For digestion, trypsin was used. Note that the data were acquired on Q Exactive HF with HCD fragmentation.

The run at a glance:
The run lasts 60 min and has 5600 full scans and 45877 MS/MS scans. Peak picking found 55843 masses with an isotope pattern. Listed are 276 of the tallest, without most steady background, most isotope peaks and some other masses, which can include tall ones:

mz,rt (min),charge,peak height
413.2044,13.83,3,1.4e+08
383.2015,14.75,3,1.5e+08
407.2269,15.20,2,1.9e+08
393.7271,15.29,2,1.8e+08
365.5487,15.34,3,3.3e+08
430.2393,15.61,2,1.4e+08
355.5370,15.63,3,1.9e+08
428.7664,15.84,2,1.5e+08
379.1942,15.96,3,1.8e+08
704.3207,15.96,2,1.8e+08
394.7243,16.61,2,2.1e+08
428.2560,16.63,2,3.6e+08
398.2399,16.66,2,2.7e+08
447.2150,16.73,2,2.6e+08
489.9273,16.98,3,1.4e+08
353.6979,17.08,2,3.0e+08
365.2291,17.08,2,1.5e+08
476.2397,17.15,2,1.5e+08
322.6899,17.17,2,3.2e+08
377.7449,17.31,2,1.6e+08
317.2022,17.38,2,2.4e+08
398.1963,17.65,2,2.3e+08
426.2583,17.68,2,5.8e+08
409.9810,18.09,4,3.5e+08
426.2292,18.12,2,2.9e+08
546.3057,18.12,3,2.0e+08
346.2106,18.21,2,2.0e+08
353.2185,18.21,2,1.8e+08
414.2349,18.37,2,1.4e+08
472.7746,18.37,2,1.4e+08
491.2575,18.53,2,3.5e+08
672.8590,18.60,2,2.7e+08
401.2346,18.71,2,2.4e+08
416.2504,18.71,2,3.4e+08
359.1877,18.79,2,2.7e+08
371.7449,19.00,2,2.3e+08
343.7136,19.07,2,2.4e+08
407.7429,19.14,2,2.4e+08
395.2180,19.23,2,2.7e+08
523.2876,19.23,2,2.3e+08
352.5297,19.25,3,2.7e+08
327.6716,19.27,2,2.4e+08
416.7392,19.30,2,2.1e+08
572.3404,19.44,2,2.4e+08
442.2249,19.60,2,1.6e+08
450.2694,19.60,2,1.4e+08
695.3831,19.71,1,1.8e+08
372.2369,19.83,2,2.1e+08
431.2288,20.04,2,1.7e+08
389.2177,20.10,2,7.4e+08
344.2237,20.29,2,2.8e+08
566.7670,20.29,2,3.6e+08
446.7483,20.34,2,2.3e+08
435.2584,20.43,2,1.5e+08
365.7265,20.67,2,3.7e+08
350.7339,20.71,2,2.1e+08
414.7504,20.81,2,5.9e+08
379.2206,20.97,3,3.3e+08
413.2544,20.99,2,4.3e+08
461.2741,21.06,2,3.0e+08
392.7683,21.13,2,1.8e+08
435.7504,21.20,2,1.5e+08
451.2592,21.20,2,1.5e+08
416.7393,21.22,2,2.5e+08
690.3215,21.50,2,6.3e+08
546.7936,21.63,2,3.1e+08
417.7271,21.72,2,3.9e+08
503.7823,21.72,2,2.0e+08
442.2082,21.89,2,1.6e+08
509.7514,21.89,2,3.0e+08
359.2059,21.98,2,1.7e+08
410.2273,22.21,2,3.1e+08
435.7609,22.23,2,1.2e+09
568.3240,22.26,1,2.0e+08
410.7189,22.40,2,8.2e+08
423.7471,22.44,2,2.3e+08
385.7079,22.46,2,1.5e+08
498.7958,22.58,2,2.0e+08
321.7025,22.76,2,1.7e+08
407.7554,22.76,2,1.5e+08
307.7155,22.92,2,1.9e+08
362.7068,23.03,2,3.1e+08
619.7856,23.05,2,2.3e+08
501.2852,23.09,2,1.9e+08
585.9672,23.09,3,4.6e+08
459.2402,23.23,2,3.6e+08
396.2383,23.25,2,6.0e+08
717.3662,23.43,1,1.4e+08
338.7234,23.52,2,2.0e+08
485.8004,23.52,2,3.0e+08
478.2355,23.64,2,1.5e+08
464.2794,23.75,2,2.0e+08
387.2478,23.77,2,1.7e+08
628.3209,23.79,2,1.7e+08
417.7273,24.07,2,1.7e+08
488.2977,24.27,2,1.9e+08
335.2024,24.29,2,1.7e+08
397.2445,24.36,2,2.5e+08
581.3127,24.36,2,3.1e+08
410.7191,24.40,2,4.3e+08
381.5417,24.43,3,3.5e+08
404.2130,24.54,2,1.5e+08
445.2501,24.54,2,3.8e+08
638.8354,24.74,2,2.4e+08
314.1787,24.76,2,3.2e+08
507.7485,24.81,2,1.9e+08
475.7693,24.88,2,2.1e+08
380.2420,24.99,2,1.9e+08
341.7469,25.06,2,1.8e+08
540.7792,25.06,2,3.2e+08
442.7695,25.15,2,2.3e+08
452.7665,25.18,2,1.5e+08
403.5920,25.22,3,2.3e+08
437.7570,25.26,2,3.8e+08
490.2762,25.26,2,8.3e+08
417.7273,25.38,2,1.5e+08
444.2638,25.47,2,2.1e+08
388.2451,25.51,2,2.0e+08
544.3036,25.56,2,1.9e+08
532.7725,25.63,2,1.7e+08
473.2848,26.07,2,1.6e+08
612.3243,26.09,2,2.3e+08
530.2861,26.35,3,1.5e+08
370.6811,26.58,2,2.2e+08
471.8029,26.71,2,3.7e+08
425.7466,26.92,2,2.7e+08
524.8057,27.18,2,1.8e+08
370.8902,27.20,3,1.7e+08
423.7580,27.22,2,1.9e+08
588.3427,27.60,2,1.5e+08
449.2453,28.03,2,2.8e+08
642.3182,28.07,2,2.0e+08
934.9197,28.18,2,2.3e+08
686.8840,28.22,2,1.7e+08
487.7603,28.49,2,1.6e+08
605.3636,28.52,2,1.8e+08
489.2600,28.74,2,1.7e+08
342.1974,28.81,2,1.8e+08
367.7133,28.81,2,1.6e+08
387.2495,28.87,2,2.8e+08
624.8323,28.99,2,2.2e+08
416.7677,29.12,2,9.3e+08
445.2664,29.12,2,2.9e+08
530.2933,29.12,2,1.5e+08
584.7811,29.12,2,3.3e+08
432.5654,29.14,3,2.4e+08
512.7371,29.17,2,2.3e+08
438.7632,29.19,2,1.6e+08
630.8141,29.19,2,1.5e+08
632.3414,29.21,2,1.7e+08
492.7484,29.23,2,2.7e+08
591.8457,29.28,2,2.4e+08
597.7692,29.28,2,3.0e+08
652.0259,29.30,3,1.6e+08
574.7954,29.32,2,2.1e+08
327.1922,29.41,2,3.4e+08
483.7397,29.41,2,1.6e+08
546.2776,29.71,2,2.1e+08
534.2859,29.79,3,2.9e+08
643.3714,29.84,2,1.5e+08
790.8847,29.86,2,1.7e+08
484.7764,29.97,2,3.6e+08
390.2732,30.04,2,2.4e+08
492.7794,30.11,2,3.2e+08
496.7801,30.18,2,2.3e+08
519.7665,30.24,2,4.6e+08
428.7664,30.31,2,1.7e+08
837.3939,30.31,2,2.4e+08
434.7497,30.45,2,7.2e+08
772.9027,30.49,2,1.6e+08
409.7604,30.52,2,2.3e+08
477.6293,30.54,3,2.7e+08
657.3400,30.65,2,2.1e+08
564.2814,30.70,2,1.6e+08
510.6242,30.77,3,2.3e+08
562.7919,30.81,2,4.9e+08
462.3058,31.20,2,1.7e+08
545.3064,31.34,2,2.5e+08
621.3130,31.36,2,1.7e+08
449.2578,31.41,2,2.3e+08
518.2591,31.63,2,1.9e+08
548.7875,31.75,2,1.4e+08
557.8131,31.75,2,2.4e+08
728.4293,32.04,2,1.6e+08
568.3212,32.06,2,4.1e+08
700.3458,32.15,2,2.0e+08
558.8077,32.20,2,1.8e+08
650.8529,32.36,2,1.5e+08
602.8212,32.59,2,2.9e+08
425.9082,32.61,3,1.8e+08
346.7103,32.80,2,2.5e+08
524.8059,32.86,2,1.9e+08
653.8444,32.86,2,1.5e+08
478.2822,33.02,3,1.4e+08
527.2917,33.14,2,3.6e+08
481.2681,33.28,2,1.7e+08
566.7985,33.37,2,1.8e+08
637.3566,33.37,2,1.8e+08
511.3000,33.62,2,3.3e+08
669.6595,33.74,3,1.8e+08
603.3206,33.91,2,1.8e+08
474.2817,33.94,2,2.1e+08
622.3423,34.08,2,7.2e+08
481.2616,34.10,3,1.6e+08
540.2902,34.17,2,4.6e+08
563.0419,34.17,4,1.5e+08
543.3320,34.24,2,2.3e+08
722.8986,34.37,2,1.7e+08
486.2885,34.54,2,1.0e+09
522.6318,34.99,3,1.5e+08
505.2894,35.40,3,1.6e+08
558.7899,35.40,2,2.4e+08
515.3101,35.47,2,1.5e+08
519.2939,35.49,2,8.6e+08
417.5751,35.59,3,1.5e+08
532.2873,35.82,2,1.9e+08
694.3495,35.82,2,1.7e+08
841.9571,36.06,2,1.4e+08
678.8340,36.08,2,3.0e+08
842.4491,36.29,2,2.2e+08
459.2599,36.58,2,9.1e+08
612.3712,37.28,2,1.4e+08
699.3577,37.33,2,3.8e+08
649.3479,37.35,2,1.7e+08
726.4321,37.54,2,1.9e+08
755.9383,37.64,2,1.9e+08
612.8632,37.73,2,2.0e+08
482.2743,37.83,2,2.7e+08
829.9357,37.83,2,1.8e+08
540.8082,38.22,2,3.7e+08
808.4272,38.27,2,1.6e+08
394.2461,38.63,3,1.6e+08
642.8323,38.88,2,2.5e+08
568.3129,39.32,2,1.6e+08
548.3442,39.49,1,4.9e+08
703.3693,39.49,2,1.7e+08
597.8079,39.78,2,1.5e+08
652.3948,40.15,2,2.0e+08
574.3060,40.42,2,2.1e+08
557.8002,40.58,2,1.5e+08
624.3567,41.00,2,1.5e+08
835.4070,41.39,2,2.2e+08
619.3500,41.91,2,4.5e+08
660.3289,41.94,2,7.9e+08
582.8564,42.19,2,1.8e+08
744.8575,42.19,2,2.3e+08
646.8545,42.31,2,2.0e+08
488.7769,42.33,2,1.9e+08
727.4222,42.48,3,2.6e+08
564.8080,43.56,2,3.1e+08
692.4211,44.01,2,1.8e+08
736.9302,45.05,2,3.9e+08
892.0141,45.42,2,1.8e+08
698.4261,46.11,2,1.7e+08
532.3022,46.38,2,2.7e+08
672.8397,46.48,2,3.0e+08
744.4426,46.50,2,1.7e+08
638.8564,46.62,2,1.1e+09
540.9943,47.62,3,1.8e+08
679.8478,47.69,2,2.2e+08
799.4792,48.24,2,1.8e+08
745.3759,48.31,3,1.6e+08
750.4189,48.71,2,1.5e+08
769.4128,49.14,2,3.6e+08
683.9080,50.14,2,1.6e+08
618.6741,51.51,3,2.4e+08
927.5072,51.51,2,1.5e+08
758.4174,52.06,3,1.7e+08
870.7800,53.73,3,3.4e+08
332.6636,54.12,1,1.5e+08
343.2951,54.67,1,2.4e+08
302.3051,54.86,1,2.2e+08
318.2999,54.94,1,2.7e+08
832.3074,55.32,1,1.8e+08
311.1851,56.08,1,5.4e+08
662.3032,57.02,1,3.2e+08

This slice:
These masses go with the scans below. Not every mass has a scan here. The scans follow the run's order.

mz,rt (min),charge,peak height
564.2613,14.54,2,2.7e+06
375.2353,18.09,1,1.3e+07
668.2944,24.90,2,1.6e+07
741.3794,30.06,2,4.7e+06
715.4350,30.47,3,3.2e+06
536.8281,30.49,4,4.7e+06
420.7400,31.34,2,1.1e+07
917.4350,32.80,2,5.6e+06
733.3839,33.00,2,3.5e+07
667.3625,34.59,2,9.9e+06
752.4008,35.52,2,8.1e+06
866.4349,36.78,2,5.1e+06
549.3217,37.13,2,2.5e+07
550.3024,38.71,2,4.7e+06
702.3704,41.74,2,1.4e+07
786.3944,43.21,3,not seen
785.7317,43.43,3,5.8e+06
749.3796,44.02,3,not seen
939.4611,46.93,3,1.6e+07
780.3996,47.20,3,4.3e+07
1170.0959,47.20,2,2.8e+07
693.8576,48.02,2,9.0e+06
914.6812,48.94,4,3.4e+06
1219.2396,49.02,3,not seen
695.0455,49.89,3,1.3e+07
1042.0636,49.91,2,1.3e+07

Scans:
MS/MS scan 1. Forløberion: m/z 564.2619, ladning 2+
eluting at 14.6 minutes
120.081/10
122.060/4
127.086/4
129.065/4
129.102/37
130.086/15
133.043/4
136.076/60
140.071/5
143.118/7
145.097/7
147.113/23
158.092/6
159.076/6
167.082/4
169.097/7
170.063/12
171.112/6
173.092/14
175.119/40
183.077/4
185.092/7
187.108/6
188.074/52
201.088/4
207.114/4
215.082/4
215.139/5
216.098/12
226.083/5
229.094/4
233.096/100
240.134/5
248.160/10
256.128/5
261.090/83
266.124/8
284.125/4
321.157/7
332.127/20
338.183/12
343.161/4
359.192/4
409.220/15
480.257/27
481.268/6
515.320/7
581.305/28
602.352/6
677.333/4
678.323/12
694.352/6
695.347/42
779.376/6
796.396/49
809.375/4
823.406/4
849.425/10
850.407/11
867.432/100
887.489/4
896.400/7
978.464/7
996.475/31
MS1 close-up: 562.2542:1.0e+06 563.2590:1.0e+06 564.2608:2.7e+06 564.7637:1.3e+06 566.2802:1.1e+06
Interpreted peaks:
136.076: immonium Y
145.097: internal-AT-CO
158.092: y1-NH3
173.092: internal-AT
175.119: y1
183.077: internal-EA-H2O
201.088: internal-EA
216.098: internal-TN
233.096: a2
261.090: b2
321.157: y2-NH3
332.127: b3
338.183: y2
409.220: y3
480.257: y4
581.305: y5
677.333: y6-H2O
678.323: y6-NH3
695.347: y6
779.376: y7-NH3
796.396: y7
849.425: y8-H2O
850.407: y8-NH3
867.432: y8
978.464: y9-H2O
996.475: y9
Best candidate: MEATNTAAYR, 0.99

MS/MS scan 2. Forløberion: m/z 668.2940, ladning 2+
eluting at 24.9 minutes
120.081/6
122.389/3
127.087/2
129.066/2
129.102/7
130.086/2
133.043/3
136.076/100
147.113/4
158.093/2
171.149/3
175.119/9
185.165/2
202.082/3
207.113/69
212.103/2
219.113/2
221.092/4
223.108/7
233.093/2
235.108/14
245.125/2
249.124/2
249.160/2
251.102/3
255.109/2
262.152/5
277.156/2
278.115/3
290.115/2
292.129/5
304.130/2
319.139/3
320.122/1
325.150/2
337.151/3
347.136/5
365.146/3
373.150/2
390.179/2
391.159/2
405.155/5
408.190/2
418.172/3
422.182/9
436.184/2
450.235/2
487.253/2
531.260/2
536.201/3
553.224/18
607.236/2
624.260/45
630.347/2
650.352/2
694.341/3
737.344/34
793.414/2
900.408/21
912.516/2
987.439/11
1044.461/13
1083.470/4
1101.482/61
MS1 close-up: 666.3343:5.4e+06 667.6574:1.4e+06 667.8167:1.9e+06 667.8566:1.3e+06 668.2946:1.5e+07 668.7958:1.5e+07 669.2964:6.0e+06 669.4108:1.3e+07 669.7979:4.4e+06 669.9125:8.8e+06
Interpreted peaks:
133.043: immonium C(cam)
136.076: immonium Y
158.093: y1-NH3
175.119: y1
202.082: internal-GGS
207.113: a2
221.092: internal-YG
223.108: internal-SY-CO
233.093: internal-SY-H2O
235.108: b2
245.125: y2-NH3
249.160: internal-YL-CO
251.102: internal-SY
262.152: y2
277.156: internal-YL
278.115: internal-YGG
292.129: b3
365.146: internal-YGGS
405.155: y3-NH3
408.190: a5
418.172: b5-H2O
422.182: y3
436.184: b5
536.201: y4-NH3
553.224: y4
607.236: y5-NH3
624.260: y5
737.344: y6
900.408: y7
987.439: y8
1044.461: y9
1083.470: y10-H2O
1101.482: y10
Best candidate: AYGGSYLAMC(cam)SR, 0.99

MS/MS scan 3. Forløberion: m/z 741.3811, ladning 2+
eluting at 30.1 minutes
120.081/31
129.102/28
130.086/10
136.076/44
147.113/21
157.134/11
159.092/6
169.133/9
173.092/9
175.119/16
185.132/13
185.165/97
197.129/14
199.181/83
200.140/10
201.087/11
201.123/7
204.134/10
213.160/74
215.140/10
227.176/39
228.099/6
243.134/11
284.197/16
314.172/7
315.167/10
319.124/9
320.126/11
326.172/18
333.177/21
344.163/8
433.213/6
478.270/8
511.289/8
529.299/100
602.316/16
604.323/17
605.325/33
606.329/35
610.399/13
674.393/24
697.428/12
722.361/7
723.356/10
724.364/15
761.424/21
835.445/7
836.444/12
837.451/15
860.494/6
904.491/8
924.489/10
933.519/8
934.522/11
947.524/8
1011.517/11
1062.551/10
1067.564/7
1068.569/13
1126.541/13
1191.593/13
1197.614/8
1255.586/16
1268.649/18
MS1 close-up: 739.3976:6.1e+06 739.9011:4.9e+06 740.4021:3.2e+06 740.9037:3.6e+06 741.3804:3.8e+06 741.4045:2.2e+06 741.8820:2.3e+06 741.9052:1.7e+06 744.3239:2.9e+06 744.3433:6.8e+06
Interpreted peaks:
129.102: y1-H2O
130.086: y1-NH3
136.076: immonium Y
147.113: y1
199.181: a2
200.140: y2-H2O
201.123: y2-NH3
227.176: b2
344.163: internal-PVM(ox)
478.270: y4
674.393: y6
697.428: y7-CH4SO
761.424: y7
860.494: y8-CH4SO
924.489: y8
947.524: y9-CH4SO
1011.517: y9
1062.551: y10-CH4SO
1126.541: y10
1191.593: y11-CH4SO
1255.586: y11
Best candidate: LLEDSYSPVM(ox)LAK, 0.99

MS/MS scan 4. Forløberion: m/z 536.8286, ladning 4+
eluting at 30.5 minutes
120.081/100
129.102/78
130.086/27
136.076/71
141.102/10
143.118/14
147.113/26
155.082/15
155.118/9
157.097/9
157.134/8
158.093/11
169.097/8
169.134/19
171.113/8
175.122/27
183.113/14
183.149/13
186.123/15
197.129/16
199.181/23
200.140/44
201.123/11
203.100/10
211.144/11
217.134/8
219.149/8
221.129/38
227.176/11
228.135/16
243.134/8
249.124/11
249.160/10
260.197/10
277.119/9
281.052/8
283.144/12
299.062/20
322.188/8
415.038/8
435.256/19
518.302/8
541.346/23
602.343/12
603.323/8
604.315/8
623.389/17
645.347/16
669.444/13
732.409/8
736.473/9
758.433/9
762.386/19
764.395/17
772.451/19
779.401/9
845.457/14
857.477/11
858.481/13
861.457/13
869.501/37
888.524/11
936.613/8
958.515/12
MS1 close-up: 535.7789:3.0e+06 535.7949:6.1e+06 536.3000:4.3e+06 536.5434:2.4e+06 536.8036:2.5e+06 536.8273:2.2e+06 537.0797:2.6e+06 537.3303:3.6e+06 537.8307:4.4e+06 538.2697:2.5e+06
Interpreted peaks:
158.093: y1-NH3
175.122: y1
541.346: y5
623.389: b6
669.444: y6
736.473: b7
936.613: y9
Best candidate: KPLLGNITGGLSGPAVKPVAVR, 0.90

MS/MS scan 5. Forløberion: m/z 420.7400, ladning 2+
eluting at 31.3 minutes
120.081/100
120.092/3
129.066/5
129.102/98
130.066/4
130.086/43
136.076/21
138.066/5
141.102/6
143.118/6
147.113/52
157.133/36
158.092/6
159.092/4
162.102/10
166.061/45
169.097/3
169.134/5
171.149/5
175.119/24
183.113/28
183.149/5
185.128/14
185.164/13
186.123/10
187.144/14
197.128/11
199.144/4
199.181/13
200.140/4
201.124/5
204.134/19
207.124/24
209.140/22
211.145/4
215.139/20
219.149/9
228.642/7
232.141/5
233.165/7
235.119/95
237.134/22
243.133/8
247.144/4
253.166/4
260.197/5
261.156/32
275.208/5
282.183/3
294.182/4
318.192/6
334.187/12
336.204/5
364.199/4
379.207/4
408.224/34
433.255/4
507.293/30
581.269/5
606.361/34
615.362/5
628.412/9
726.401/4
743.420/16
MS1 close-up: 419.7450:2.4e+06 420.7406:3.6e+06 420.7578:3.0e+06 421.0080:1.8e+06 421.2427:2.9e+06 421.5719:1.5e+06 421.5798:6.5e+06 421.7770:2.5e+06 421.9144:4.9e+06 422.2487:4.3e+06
Interpreted peaks:
120.081: immonium F
129.102: y1-H2O
130.086: y1-NH3
147.113: y1
171.149: internal-VV-CO
186.123: y2-H2O
199.144: internal-VV
204.134: y2
207.124: a2
209.140: internal-HV-CO
219.149: internal-VF-CO
235.119: b2
237.134: internal-HV
247.144: internal-VF
261.156: y3
334.187: b3
336.204: internal-HVV
408.224: y4
433.255: b4
507.293: y5
606.361: y6
743.420: y7
Best candidate: PHVVFGGK, 0.99

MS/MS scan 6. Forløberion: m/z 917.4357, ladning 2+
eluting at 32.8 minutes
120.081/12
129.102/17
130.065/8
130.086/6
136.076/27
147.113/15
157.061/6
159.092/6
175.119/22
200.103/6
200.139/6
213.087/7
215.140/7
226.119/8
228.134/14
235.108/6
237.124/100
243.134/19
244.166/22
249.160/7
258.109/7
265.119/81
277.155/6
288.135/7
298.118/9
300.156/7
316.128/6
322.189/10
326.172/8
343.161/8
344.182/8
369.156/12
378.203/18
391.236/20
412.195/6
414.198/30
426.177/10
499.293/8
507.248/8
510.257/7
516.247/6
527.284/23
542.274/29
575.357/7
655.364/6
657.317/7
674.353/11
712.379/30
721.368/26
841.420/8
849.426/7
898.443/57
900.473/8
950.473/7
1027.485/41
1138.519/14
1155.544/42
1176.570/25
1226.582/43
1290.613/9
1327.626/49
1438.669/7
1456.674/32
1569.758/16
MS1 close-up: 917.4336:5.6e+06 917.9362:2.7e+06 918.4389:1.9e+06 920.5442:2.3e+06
Interpreted peaks:
129.102: y1-H2O
130.086: y1-NH3
136.076: immonium Y
147.113: y1
159.092: immonium W
288.135: a2
298.118: b2-H2O
316.128: b2
369.156: b3-H2O
426.177: b4-H2O
721.368: y5
849.426: y7
950.473: y8
1176.570: y10
1290.613: y11
Best candidate: EWAGVNPETGAPQWYK at M+1, 0.90

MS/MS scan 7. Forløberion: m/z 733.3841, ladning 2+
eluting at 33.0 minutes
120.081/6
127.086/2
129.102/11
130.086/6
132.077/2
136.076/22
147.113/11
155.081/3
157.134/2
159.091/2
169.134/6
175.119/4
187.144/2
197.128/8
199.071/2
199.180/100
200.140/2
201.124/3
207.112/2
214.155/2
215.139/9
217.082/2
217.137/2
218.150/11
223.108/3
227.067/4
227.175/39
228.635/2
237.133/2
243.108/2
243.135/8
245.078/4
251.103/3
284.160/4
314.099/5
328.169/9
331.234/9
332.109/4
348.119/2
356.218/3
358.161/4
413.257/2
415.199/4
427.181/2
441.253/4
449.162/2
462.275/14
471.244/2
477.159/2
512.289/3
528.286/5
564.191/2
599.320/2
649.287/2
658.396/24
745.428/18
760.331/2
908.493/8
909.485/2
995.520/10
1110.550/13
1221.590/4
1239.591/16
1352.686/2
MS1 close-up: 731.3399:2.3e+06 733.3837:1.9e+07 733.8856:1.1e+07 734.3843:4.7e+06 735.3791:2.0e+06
Relative to scan 3, the neutral mass is about 15.99 Da lighter. The peaks in common include scan 3's b2 and y1. Moved by the same mass: that scan's y4 to 462.275, y6 to 658.396, y7 to 745.428, y8 to 908.493, y9 to 995.520.
Interpreted peaks:
129.102: y1-H2O
130.086: y1-NH3
136.076: immonium Y
147.113: y1
169.134: internal-PV-CO
197.128: internal-PV
199.180: a2
200.140: y2-H2O
201.124: y2-NH3
215.139: internal-LE-CO
217.082: internal-ED-CO
218.150: y2
223.108: internal-SY-CO
227.067: internal-ED-H2O
227.175: b2
243.135: internal-LE
245.078: internal-ED
251.103: internal-SY
284.160: internal-SPV
314.099: internal-EDS-H2O
328.169: internal-PVM
331.234: y3
332.109: internal-EDS
356.218: b3
358.161: internal-LED
415.199: internal-SPVM
441.253: internal-PVML
462.275: y4
471.244: b4
512.289: internal-PVMLA
658.396: y6
745.428: y7
908.493: y8
995.520: y9
1110.550: y10
1221.590: y11-H2O
1239.591: y11
1352.686: y12
Best candidate: LLEDSYSPVMLAK, 0.99

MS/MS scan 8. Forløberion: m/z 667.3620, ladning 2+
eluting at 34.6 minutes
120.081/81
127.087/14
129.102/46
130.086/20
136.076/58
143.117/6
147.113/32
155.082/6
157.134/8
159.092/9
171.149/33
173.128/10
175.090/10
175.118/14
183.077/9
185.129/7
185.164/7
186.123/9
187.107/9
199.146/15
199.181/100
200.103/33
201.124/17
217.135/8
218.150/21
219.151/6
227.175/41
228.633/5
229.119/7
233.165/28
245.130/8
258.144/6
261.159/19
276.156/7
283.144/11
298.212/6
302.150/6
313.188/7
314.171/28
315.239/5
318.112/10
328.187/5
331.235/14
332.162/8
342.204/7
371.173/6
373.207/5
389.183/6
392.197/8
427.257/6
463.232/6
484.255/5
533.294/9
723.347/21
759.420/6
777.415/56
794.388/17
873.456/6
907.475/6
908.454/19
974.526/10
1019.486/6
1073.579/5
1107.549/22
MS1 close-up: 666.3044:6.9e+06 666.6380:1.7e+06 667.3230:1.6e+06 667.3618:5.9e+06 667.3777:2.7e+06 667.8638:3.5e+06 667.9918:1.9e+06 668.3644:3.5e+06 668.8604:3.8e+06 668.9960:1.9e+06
Interpreted peaks:
120.081: immonium F
129.102: y1-H2O
130.086: y1-NH3
147.113: y1
199.181: a2
227.175: b2
258.144: y2-H2O
276.156: y2
298.212: b3
302.150: internal-PFG
313.188: internal-IAQ
389.183: internal-PFGS
533.294: y5
777.415: y7
908.454: y8
1019.486: y9-NH3
1107.549: y10
Best candidate: LIAQMPFGSIEK, 0.99

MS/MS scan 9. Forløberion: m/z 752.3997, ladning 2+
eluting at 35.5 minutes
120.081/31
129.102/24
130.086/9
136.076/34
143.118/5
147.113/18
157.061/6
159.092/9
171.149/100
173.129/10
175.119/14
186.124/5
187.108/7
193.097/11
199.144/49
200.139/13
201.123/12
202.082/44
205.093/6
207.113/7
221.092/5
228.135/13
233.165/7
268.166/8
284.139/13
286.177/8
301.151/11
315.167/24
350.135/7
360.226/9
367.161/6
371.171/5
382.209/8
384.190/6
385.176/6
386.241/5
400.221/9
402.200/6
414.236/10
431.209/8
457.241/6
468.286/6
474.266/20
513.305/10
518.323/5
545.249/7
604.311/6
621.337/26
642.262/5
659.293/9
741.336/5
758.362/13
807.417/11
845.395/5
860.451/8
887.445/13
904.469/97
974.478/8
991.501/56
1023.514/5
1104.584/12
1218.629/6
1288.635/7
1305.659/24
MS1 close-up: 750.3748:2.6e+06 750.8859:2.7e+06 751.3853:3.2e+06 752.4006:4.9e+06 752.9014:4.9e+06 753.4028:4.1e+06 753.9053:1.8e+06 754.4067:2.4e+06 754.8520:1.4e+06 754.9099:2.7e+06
Interpreted peaks:
120.081: immonium F
129.102: y1-H2O
130.086: y1-NH3
147.113: y1
159.092: immonium W
171.149: a2
173.129: internal-LS-CO
187.108: internal-VS
199.144: b2
200.139: internal-NL-CO
201.123: internal-LS
202.082: internal-SN
228.135: internal-NL
268.166: b3-H2O
284.139: internal-PW
286.177: b3
301.151: internal-VSN
315.167: internal-SNL
360.226: y3
371.171: internal-SPW
382.209: b4-H2O
400.221: b4
402.200: internal-SNLS
414.236: internal-VSNL
431.209: internal-PWF
457.241: y4-NH3
474.266: y4
513.305: b5
545.249: internal-PWFN
604.311: y5-NH3
621.337: y5
659.293: internal-PWFNN
758.362: internal-PWFNNV
807.417: y6
887.445: y7-NH3
904.469: y7
974.478: y8-NH3
991.501: y8
1104.584: y9
1218.629: y10
1288.635: y11-NH3
1305.659: y11
Best candidate: VVSNLSPWFNNVK, 0.99

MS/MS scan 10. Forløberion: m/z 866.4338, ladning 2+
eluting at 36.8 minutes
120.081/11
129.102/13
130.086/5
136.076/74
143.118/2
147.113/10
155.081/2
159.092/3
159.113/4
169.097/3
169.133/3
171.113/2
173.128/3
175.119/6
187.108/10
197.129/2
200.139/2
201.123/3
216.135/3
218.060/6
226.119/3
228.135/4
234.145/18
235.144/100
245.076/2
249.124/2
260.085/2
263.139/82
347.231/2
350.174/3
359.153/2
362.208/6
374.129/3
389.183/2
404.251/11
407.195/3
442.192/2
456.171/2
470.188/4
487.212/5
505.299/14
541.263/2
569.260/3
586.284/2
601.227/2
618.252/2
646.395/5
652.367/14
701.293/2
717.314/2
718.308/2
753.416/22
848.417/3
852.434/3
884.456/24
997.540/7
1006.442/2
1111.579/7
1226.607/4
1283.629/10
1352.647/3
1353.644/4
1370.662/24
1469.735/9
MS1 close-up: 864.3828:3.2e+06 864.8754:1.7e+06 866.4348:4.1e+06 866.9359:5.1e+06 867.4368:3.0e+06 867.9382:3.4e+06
Interpreted peaks:
120.081: immonium F
129.102: y1-H2O
130.086: y1-NH3
136.076: immonium Y
143.118: internal-GI-CO
147.113: y1
159.113: internal-VS-CO
169.097: internal-VS-H2O
171.113: internal-GI
173.128: internal-IS-CO
187.108: internal-VS
200.139: internal-NL-CO
201.123: internal-IS
216.135: y2-H2O
228.135: internal-NL
234.145: y2
235.144: a2
249.124: internal-TF
263.139: b2
347.231: y3
350.174: internal-YVS
362.208: b3
374.129: internal-SGDN
404.251: y4
407.195: internal-YVSG
505.299: y5
652.367: y6
717.314: b7-H2O
718.308: b7-NH3
753.416: y7
848.417: b8
884.456: y8
997.540: y9
1111.579: y10
1226.607: y11
1283.629: y12
1352.647: y13-H2O
1353.644: y13-NH3
1370.662: y13
1469.735: y14
Best candidate: VYVSGDNLMTFTGISK, 0.99

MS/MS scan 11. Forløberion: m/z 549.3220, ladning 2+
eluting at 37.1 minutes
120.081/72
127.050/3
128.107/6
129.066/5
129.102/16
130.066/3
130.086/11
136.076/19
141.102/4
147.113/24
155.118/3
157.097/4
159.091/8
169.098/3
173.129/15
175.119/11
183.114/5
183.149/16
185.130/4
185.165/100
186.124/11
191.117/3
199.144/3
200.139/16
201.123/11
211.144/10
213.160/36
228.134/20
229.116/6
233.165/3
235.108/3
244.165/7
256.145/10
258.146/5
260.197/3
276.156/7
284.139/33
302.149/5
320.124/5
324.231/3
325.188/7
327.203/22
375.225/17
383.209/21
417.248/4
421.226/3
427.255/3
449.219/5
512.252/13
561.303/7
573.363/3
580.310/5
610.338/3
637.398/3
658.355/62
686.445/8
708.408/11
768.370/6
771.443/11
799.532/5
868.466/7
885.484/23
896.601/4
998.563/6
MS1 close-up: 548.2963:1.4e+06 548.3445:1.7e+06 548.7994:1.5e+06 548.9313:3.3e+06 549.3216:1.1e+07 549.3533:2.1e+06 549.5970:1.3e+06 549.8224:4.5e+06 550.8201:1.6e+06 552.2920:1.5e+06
Interpreted peaks:
129.102: y1-H2O
130.086: y1-NH3
147.113: y1
159.091: immonium W
183.149: internal-LP-CO
185.165: a2
200.139: internal-LN-CO
201.123: internal-VE-CO
211.144: internal-LP
213.160: b2
228.134: internal-LN
229.116: internal-VE
256.145: internal-PW-CO
258.146: y2-H2O
276.156: y2
284.139: internal-PW
325.188: internal-NLP
327.203: b3
375.225: y3
383.209: internal-PWV
512.252: internal-PWVE
561.303: y4
658.355: y5
771.443: y6
885.484: y7
998.563: y8
Best candidate: VLNLPWVEK, 0.99

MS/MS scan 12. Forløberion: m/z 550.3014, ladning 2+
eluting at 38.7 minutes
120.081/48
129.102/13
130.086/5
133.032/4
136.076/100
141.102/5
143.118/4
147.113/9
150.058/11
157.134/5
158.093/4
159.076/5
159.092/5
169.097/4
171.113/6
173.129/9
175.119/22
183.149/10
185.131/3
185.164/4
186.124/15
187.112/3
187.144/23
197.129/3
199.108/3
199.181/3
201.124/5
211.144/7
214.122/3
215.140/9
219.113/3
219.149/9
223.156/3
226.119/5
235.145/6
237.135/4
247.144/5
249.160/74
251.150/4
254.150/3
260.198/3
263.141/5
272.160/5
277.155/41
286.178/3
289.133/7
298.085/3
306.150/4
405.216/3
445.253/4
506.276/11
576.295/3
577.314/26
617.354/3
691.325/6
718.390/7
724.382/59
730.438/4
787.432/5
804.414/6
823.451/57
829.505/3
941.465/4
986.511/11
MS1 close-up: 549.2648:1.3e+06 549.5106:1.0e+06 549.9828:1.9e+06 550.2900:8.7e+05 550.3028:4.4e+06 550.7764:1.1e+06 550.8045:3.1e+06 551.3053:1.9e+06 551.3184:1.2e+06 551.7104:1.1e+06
Interpreted peaks:
120.081: immonium F
136.076: immonium Y
158.093: y1-NH3
159.076: internal-AS
173.129: internal-SI-CO
175.119: y1
201.124: internal-SI
219.113: internal-FA
219.149: internal-VF-CO
235.145: internal-YV-CO
247.144: internal-VF
249.160: a2
254.150: internal-ASI-H2O
263.141: internal-YV
272.160: internal-ASI
277.155: b2
289.133: y2-NH3
405.216: internal-VFAS
506.276: y4
577.314: y5
724.382: y6
823.451: y7
986.511: y8
Best candidate: LYVFASIMR, 0.99

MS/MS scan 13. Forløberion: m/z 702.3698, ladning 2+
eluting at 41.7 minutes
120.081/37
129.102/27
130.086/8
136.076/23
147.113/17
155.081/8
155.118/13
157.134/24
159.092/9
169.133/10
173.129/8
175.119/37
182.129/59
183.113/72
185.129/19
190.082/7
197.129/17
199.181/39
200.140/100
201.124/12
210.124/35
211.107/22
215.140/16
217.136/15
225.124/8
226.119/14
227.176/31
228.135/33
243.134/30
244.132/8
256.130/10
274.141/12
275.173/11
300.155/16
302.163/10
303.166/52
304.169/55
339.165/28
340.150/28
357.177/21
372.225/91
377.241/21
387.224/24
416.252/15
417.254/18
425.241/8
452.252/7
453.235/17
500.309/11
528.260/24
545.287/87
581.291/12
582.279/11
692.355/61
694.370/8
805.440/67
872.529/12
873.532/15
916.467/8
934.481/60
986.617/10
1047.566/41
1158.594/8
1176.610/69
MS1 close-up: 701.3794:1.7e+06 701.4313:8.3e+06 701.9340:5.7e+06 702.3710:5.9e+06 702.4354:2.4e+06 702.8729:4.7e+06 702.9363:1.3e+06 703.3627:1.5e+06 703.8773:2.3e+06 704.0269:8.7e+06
Interpreted peaks:
120.081: immonium F
175.119: y1
200.140: a2
210.124: b2-H2O
211.107: b2-NH3
215.140: internal-EL-CO
225.124: internal-EL-H2O
228.135: b2
243.134: internal-EL
339.165: b3-H2O
340.150: b3-NH3
357.177: b3
452.252: b4-H2O
453.235: b4-NH3
528.260: y4-NH3
545.287: y4
581.291: b5-H2O
582.279: b5-NH3
692.355: y5
805.440: y6
916.467: y7-H2O
934.481: y7
1047.566: y8
1158.594: y9-H2O
1176.610: y9
Best candidate: QVELELFPC(cam)LR, 0.99

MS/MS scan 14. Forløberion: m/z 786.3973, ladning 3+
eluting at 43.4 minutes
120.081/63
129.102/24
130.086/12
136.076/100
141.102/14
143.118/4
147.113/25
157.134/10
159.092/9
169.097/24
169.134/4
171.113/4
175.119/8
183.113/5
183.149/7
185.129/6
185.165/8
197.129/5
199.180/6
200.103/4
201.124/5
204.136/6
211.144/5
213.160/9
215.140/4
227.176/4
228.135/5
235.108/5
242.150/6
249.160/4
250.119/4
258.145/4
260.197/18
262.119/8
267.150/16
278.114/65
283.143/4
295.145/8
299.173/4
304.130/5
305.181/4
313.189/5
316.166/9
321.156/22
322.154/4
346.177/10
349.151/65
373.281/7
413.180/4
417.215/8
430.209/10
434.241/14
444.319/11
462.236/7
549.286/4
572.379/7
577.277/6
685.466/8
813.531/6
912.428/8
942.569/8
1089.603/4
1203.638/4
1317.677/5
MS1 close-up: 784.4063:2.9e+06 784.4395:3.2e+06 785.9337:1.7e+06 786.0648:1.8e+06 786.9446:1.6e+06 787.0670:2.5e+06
Interpreted peaks:
120.081: immonium F
129.102: y1-H2O
130.086: y1-NH3
136.076: immonium Y
141.102: internal-PA-CO
147.113: y1
157.134: internal-AI-CO
169.097: internal-PA
183.149: internal-IP-CO
185.129: internal-AI
199.180: internal-II-CO
200.103: internal-QA
211.144: internal-IP
227.176: internal-II
235.108: internal-YA
242.150: internal-QL
250.119: a3
260.197: y2
262.119: internal-FN
278.114: b3
313.189: internal-LQA
316.166: internal-PAF
321.156: a4
349.151: b4
373.281: y3
430.209: internal-PAFN
434.241: a5
444.319: y4
462.236: b5
572.379: y5
577.277: internal-PAFNF
685.466: y6
813.531: y7
942.569: y8
1089.603: y9
1203.638: y10
1317.677: y11
Best candidate: GGYAIPAFNFNNM(ox)EQLQAIIK at M+2, 0.65; alternatively GGYAIPAFN(deam)FNNM(ox)EQLQAIIK at M+1, 0.30
Either deamidation, or the instrument picked a heavier isotope.

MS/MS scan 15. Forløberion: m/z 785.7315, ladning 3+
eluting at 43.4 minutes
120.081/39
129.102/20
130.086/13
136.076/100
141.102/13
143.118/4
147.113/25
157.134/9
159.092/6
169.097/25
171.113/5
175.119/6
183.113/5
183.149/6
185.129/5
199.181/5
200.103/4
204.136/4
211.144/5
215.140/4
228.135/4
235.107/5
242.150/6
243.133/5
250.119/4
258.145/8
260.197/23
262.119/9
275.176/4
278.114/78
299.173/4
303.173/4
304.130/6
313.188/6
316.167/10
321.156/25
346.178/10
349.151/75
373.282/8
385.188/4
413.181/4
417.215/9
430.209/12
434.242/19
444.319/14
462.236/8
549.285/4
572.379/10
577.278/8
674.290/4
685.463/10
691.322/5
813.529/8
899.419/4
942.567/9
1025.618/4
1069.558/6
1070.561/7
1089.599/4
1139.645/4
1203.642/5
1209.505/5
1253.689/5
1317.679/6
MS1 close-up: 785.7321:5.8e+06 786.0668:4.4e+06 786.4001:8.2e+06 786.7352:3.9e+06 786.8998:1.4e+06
Interpreted peaks:
120.081: immonium F
129.102: y1-H2O
130.086: y1-NH3
136.076: immonium Y
141.102: internal-PA-CO
147.113: y1
157.134: internal-AI-CO
169.097: internal-PA
183.149: internal-IP-CO
185.129: internal-AI
200.103: internal-QA
211.144: internal-IP
235.107: internal-YA
242.150: internal-QL
250.119: a3
260.197: y2
262.119: internal-FN
278.114: b3
313.188: internal-LQA
316.167: internal-PAF
321.156: a4
349.151: b4
373.282: y3
430.209: internal-PAFN
434.242: a5
444.319: y4
462.236: b5
572.379: y5
577.278: internal-PAFNF
685.463: y6
691.322: internal-PAFNFN
813.529: y7
942.567: y8
1089.599: y9
1139.645: y10-CH4SO
1203.642: y10
1253.689: y11-CH4SO
1317.679: y11
Best candidate: GGYAIPAFNFNNM(ox)EQLQAIIK, 0.99

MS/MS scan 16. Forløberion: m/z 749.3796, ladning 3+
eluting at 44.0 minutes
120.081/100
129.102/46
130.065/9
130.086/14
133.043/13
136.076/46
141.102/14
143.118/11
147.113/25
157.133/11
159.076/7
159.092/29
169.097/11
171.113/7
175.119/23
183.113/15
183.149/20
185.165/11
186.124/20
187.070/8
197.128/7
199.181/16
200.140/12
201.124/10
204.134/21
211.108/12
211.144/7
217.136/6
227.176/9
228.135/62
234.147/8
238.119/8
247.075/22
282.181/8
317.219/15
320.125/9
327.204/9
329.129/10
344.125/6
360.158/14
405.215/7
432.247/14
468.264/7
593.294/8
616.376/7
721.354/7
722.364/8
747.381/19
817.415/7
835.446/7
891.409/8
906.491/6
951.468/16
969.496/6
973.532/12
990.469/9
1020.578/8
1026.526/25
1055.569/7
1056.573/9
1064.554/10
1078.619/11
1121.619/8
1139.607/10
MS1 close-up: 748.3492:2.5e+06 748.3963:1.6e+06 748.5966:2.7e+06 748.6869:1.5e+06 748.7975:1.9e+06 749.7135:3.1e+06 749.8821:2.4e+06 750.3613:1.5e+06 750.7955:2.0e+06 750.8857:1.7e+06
Interpreted peaks:
129.102: y1-H2O
130.086: y1-NH3
136.076: immonium Y
147.113: y1
159.092: immonium W
186.124: y2-H2O
200.140: a2
204.134: y2
211.108: b2-NH3
228.135: b2
317.219: y3
327.204: b3
405.215: internal-YLQ
432.247: y4
616.376: y6
951.468: y16-H2O²⁺
1020.578: y9
1121.619: y10
Best candidate: INVWDWSSHTYLQAIDLGK, 0.99

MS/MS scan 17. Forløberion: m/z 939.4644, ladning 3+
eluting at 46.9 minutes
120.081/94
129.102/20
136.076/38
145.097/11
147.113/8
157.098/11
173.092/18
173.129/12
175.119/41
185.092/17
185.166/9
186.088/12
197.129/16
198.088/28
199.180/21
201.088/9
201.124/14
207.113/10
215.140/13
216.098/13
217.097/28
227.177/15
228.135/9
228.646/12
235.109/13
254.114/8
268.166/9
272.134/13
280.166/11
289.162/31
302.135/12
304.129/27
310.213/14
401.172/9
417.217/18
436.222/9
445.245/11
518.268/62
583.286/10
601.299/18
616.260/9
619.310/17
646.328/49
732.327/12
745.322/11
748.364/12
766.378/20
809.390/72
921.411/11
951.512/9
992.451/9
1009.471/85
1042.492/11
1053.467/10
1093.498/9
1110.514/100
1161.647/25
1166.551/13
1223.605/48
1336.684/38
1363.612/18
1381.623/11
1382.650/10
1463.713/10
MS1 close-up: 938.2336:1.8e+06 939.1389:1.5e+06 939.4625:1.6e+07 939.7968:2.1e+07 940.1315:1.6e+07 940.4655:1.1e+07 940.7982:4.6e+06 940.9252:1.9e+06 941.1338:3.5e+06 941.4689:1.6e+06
Interpreted peaks:
120.081: immonium F
136.076: immonium Y
145.097: internal-TA-CO
157.098: internal-SP-CO
173.092: internal-TA
173.129: internal-SL-CO
175.119: y1
185.092: internal-SP
197.129: internal-LT-H2O
198.088: internal-NT-H2O
199.180: internal-LL-CO
201.088: internal-AE
201.124: internal-SL
207.113: a2
215.140: internal-LT
216.098: internal-NT
217.097: b2-H2O
227.177: internal-LL
228.135: internal-IN
235.109: b2
272.134: y2-NH3
289.162: y2
302.135: internal-TAE
304.129: b3-H2O
417.217: y3
445.245: internal-PSLF
518.268: y4
601.299: b6-H2O
619.310: b6
646.328: y5
748.364: b7-H2O
766.378: b7
809.390: y6
921.411: y7-NH3
992.451: y8-NH3
1009.471: y8
1093.498: y9-NH3
1110.514: y9
1223.605: y10
1336.684: y11
1363.612: b13-H2O
1381.623: b13
Best candidate: FSSPSLFGDDINTVLLTAEYQTQNR, 0.99

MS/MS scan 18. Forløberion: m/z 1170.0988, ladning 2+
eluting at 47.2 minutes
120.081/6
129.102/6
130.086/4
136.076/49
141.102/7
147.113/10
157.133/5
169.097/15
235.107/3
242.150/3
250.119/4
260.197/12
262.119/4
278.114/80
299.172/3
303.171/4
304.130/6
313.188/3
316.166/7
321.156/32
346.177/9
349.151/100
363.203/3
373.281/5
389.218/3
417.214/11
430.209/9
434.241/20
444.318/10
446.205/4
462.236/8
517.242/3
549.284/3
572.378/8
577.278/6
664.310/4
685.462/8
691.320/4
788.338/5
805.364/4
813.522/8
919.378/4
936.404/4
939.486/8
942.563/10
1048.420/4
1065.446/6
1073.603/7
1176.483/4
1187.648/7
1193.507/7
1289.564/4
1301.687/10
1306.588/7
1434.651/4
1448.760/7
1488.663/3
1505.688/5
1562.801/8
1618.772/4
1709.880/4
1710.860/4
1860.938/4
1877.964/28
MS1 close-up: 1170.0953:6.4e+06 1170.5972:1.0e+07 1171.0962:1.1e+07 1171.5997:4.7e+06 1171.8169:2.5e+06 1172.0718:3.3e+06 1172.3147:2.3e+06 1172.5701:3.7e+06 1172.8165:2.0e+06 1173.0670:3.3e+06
Against scan 15, this peptide measures about 15.99 Da lighter. Recurring here: scan 15's y1, y2, y3, y4, y5, y6, y7 and y8. Moved by the same mass: that scan's y9 to 1073.603, y10 to 1187.648, y11 to 1301.687.
Interpreted peaks:
120.081: immonium F
129.102: y1-H2O
130.086: y1-NH3
136.076: immonium Y
141.102: internal-PA-CO
147.113: y1
169.097: internal-PA
235.107: internal-YA
242.150: internal-QL
250.119: a3
260.197: y2
262.119: internal-FN
278.114: b3
313.188: internal-LQA
316.166: internal-PAF
321.156: a4
349.151: b4
373.281: y3
430.209: internal-PAFN
434.241: a5
444.318: y4
462.236: b5
572.378: y5
577.278: internal-PAFNF
685.462: y6
691.320: internal-PAFNFN
813.522: y7
939.486: y16²⁺
942.563: y8
1073.603: y9
1187.648: y10
1301.687: y11
1448.760: y12
1562.801: y13
1709.880: y14
1860.938: y16-NH3
1877.964: y16
Best candidate: GGYAIPAFNFNNMEQLQAIIK, 0.99

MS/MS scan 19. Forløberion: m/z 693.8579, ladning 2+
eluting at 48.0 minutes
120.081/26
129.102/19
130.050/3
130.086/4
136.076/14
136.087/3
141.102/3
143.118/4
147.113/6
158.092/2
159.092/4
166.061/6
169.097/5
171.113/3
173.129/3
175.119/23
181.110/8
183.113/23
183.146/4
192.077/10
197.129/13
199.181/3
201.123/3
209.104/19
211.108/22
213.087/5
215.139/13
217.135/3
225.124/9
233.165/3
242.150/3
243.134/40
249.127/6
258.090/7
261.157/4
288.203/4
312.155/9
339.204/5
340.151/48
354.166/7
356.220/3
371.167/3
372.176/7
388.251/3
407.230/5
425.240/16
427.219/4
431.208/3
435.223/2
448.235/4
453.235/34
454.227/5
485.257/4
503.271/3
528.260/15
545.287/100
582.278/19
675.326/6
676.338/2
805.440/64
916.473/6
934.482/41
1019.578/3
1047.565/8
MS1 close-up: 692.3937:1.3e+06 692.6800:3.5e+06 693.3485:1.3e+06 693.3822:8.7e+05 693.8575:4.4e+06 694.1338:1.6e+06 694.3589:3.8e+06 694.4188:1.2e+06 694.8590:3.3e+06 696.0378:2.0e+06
Relative to scan 13, this peptide measures about 17.02 Da lighter. Recurring here: that scan's y1, y4, y6, y7 and y8. Moved by the same mass: scan 13's b2 to 211.108, b3 to 340.151.
Interpreted peaks:
120.081: immonium F
158.092: y1-NH3
175.119: y1
183.113: a2
211.108: b2
215.139: internal-EL-CO
225.124: internal-EL-H2O
243.134: internal-EL
258.090: internal-PC(cam)
288.203: y2
312.155: a3
340.151: b3
354.166: internal-ELE-H2O
356.220: internal-LEL
372.176: internal-ELE
425.240: a4
431.208: y3-NH3
435.223: b4-H2O
448.235: y3
453.235: b4
528.260: y4-NH3
545.287: y4
582.278: b5
675.326: y5-NH3
805.440: y6
916.473: y7-H2O
934.482: y7
1047.565: y8
Best candidate: (pyro)-QVELELFPC(cam)LR, 0.99

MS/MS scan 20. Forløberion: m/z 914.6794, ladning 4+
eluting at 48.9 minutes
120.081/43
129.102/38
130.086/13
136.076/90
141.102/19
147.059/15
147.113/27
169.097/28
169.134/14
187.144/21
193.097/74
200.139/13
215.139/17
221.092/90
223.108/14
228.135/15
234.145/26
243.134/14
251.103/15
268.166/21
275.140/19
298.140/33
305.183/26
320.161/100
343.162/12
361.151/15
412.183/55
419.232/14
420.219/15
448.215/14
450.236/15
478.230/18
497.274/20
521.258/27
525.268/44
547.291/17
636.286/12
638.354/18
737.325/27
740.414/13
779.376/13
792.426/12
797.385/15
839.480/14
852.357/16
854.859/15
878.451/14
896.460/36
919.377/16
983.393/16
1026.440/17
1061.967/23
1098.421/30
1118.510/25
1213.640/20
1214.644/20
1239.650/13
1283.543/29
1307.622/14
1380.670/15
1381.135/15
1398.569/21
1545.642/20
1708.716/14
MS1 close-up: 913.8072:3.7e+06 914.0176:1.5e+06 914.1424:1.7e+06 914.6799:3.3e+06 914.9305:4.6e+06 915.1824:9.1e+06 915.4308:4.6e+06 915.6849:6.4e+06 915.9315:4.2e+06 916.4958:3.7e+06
Interpreted peaks: none made
Best candidate: no peptide assigned

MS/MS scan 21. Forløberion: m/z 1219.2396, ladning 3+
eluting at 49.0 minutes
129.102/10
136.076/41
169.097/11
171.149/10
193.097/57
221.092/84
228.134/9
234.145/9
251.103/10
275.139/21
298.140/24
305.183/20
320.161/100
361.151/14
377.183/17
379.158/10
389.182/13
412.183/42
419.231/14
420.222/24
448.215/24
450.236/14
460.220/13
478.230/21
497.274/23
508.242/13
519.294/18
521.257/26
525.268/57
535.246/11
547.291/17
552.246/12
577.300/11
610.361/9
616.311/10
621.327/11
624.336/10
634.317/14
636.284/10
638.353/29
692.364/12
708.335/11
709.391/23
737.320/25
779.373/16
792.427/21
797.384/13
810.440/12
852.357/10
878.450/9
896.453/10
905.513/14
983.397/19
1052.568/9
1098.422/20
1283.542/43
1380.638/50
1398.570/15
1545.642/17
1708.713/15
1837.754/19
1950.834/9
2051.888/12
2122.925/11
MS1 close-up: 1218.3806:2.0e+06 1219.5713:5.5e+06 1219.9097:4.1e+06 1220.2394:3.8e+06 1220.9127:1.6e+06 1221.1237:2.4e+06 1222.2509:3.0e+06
Interpreted peaks: none made
Best candidate: no reliable match

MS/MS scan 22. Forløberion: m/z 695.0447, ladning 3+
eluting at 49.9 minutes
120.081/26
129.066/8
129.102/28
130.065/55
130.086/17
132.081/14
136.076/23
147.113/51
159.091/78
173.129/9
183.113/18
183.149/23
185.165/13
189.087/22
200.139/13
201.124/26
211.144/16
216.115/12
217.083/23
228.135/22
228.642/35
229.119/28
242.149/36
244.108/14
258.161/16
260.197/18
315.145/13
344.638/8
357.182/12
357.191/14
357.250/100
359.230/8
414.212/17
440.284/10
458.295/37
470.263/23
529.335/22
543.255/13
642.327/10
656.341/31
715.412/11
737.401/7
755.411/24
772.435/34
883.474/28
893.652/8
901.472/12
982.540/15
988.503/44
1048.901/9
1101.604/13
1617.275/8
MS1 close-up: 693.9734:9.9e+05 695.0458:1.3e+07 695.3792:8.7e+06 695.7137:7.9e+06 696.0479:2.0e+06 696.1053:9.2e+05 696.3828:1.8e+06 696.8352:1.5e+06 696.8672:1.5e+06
Interpreted peaks:
129.102: y1-H2O
130.086: y1-NH3
147.113: y1
159.091: immonium W
183.149: internal-PL-CO
189.087: internal-SE-CO
200.139: internal-VQ-CO
201.124: a2
211.144: internal-PL
216.115: internal-GW-CO
217.083: internal-SE
228.135: internal-VQ
229.119: b2
242.149: internal-LQ
244.108: internal-GW
260.197: y2
315.145: internal-QW
357.250: y3
414.212: internal-QWV
440.284: y4-H2O
458.295: y4
470.263: b4
529.335: y5
543.255: internal-DLQW
656.341: b5
715.412: y6
737.401: b6-H2O
755.411: b6
772.435: y7
883.474: b7
901.472: y8
982.540: b8
988.503: y9
1101.604: y10
Best candidate: LDLQWVQVLSEGWATPLK, 0.99

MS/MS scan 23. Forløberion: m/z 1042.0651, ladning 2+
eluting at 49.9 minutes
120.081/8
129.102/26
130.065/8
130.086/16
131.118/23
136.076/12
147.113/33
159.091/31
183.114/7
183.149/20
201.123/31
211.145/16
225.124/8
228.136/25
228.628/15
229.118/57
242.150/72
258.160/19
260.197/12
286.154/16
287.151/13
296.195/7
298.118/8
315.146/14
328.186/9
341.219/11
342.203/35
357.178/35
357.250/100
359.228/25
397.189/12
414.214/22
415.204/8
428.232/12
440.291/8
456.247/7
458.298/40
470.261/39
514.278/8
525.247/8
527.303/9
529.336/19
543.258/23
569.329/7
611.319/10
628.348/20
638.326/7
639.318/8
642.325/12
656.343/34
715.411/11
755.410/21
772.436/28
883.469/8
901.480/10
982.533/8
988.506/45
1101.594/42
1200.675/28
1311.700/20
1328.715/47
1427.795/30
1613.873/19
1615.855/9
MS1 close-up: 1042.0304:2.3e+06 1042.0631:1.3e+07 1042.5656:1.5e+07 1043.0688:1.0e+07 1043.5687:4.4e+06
The same neutral mass as scan 22, in a different charge state and at about the same time. The peaks in common include that scan's y3, y4, y5, y6, y7, y8, y9 and y10.
Interpreted peaks:
129.102: y1-H2O
130.086: y1-NH3
147.113: y1
159.091: immonium W
183.149: internal-PL-CO
201.123: a2
211.145: internal-PL
228.136: internal-VQ
229.118: b2
242.150: internal-LQ
258.160: internal-WV-CO
260.197: y2
286.154: internal-WV
287.151: internal-QW-CO
315.146: internal-QW
341.219: internal-QVL
342.203: b3
357.178: internal-DLQ
357.250: y3
414.214: internal-QWV
428.232: internal-LQW
440.291: y4-H2O
458.298: y4
470.261: b4
529.336: y5
543.258: internal-DLQW
628.348: a5
638.326: b5-H2O
639.318: b5-NH3
656.343: b5
715.411: y6
755.410: b6
772.436: y7
883.469: b7
901.480: y8
982.533: b8
988.506: y9
1101.594: y10
1200.675: y11
1311.700: b11
1328.715: y12
1427.795: y13
1613.873: y14
Best candidate: LDLQWVQVLSEGWATPLK, 0.99

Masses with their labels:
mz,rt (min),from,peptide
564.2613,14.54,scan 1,MEATNTAAYR
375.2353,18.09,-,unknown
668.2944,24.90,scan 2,AYGGSYLAMC(cam)SR
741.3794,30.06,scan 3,LLEDSYSPVM(ox)LAK
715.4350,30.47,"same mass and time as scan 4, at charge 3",KPLLGNITGGLSGPAVKPVAVR
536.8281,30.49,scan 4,KPLLGNITGGLSGPAVKPVAVR
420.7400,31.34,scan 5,PHVVFGGK
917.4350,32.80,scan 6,EWAGVNPETGAPQWYK at M+1
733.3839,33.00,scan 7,LLEDSYSPVMLAK
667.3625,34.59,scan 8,LIAQMPFGSIEK
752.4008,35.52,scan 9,VVSNLSPWFNNVK
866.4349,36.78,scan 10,VYVSGDNLMTFTGISK
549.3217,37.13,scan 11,VLNLPWVEK
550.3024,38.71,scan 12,LYVFASIMR
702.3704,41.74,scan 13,QVELELFPC(cam)LR
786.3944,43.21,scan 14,GGYAIPAFNFNNM(ox)EQLQAIIK at M+2 (uncertain)
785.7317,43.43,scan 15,GGYAIPAFNFNNM(ox)EQLQAIIK
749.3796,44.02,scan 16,INVWDWSSHTYLQAIDLGK
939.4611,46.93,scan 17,FSSPSLFGDDINTVLLTAEYQTQNR
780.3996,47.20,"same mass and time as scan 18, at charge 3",GGYAIPAFNFNNMEQLQAIIK
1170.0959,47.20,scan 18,GGYAIPAFNFNNMEQLQAIIK
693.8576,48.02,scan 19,(pyro)-QVELELFPC(cam)LR
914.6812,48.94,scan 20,unknown
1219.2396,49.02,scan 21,unknown
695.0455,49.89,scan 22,LDLQWVQVLSEGWATPLK
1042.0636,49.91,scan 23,LDLQWVQVLSEGWATPLK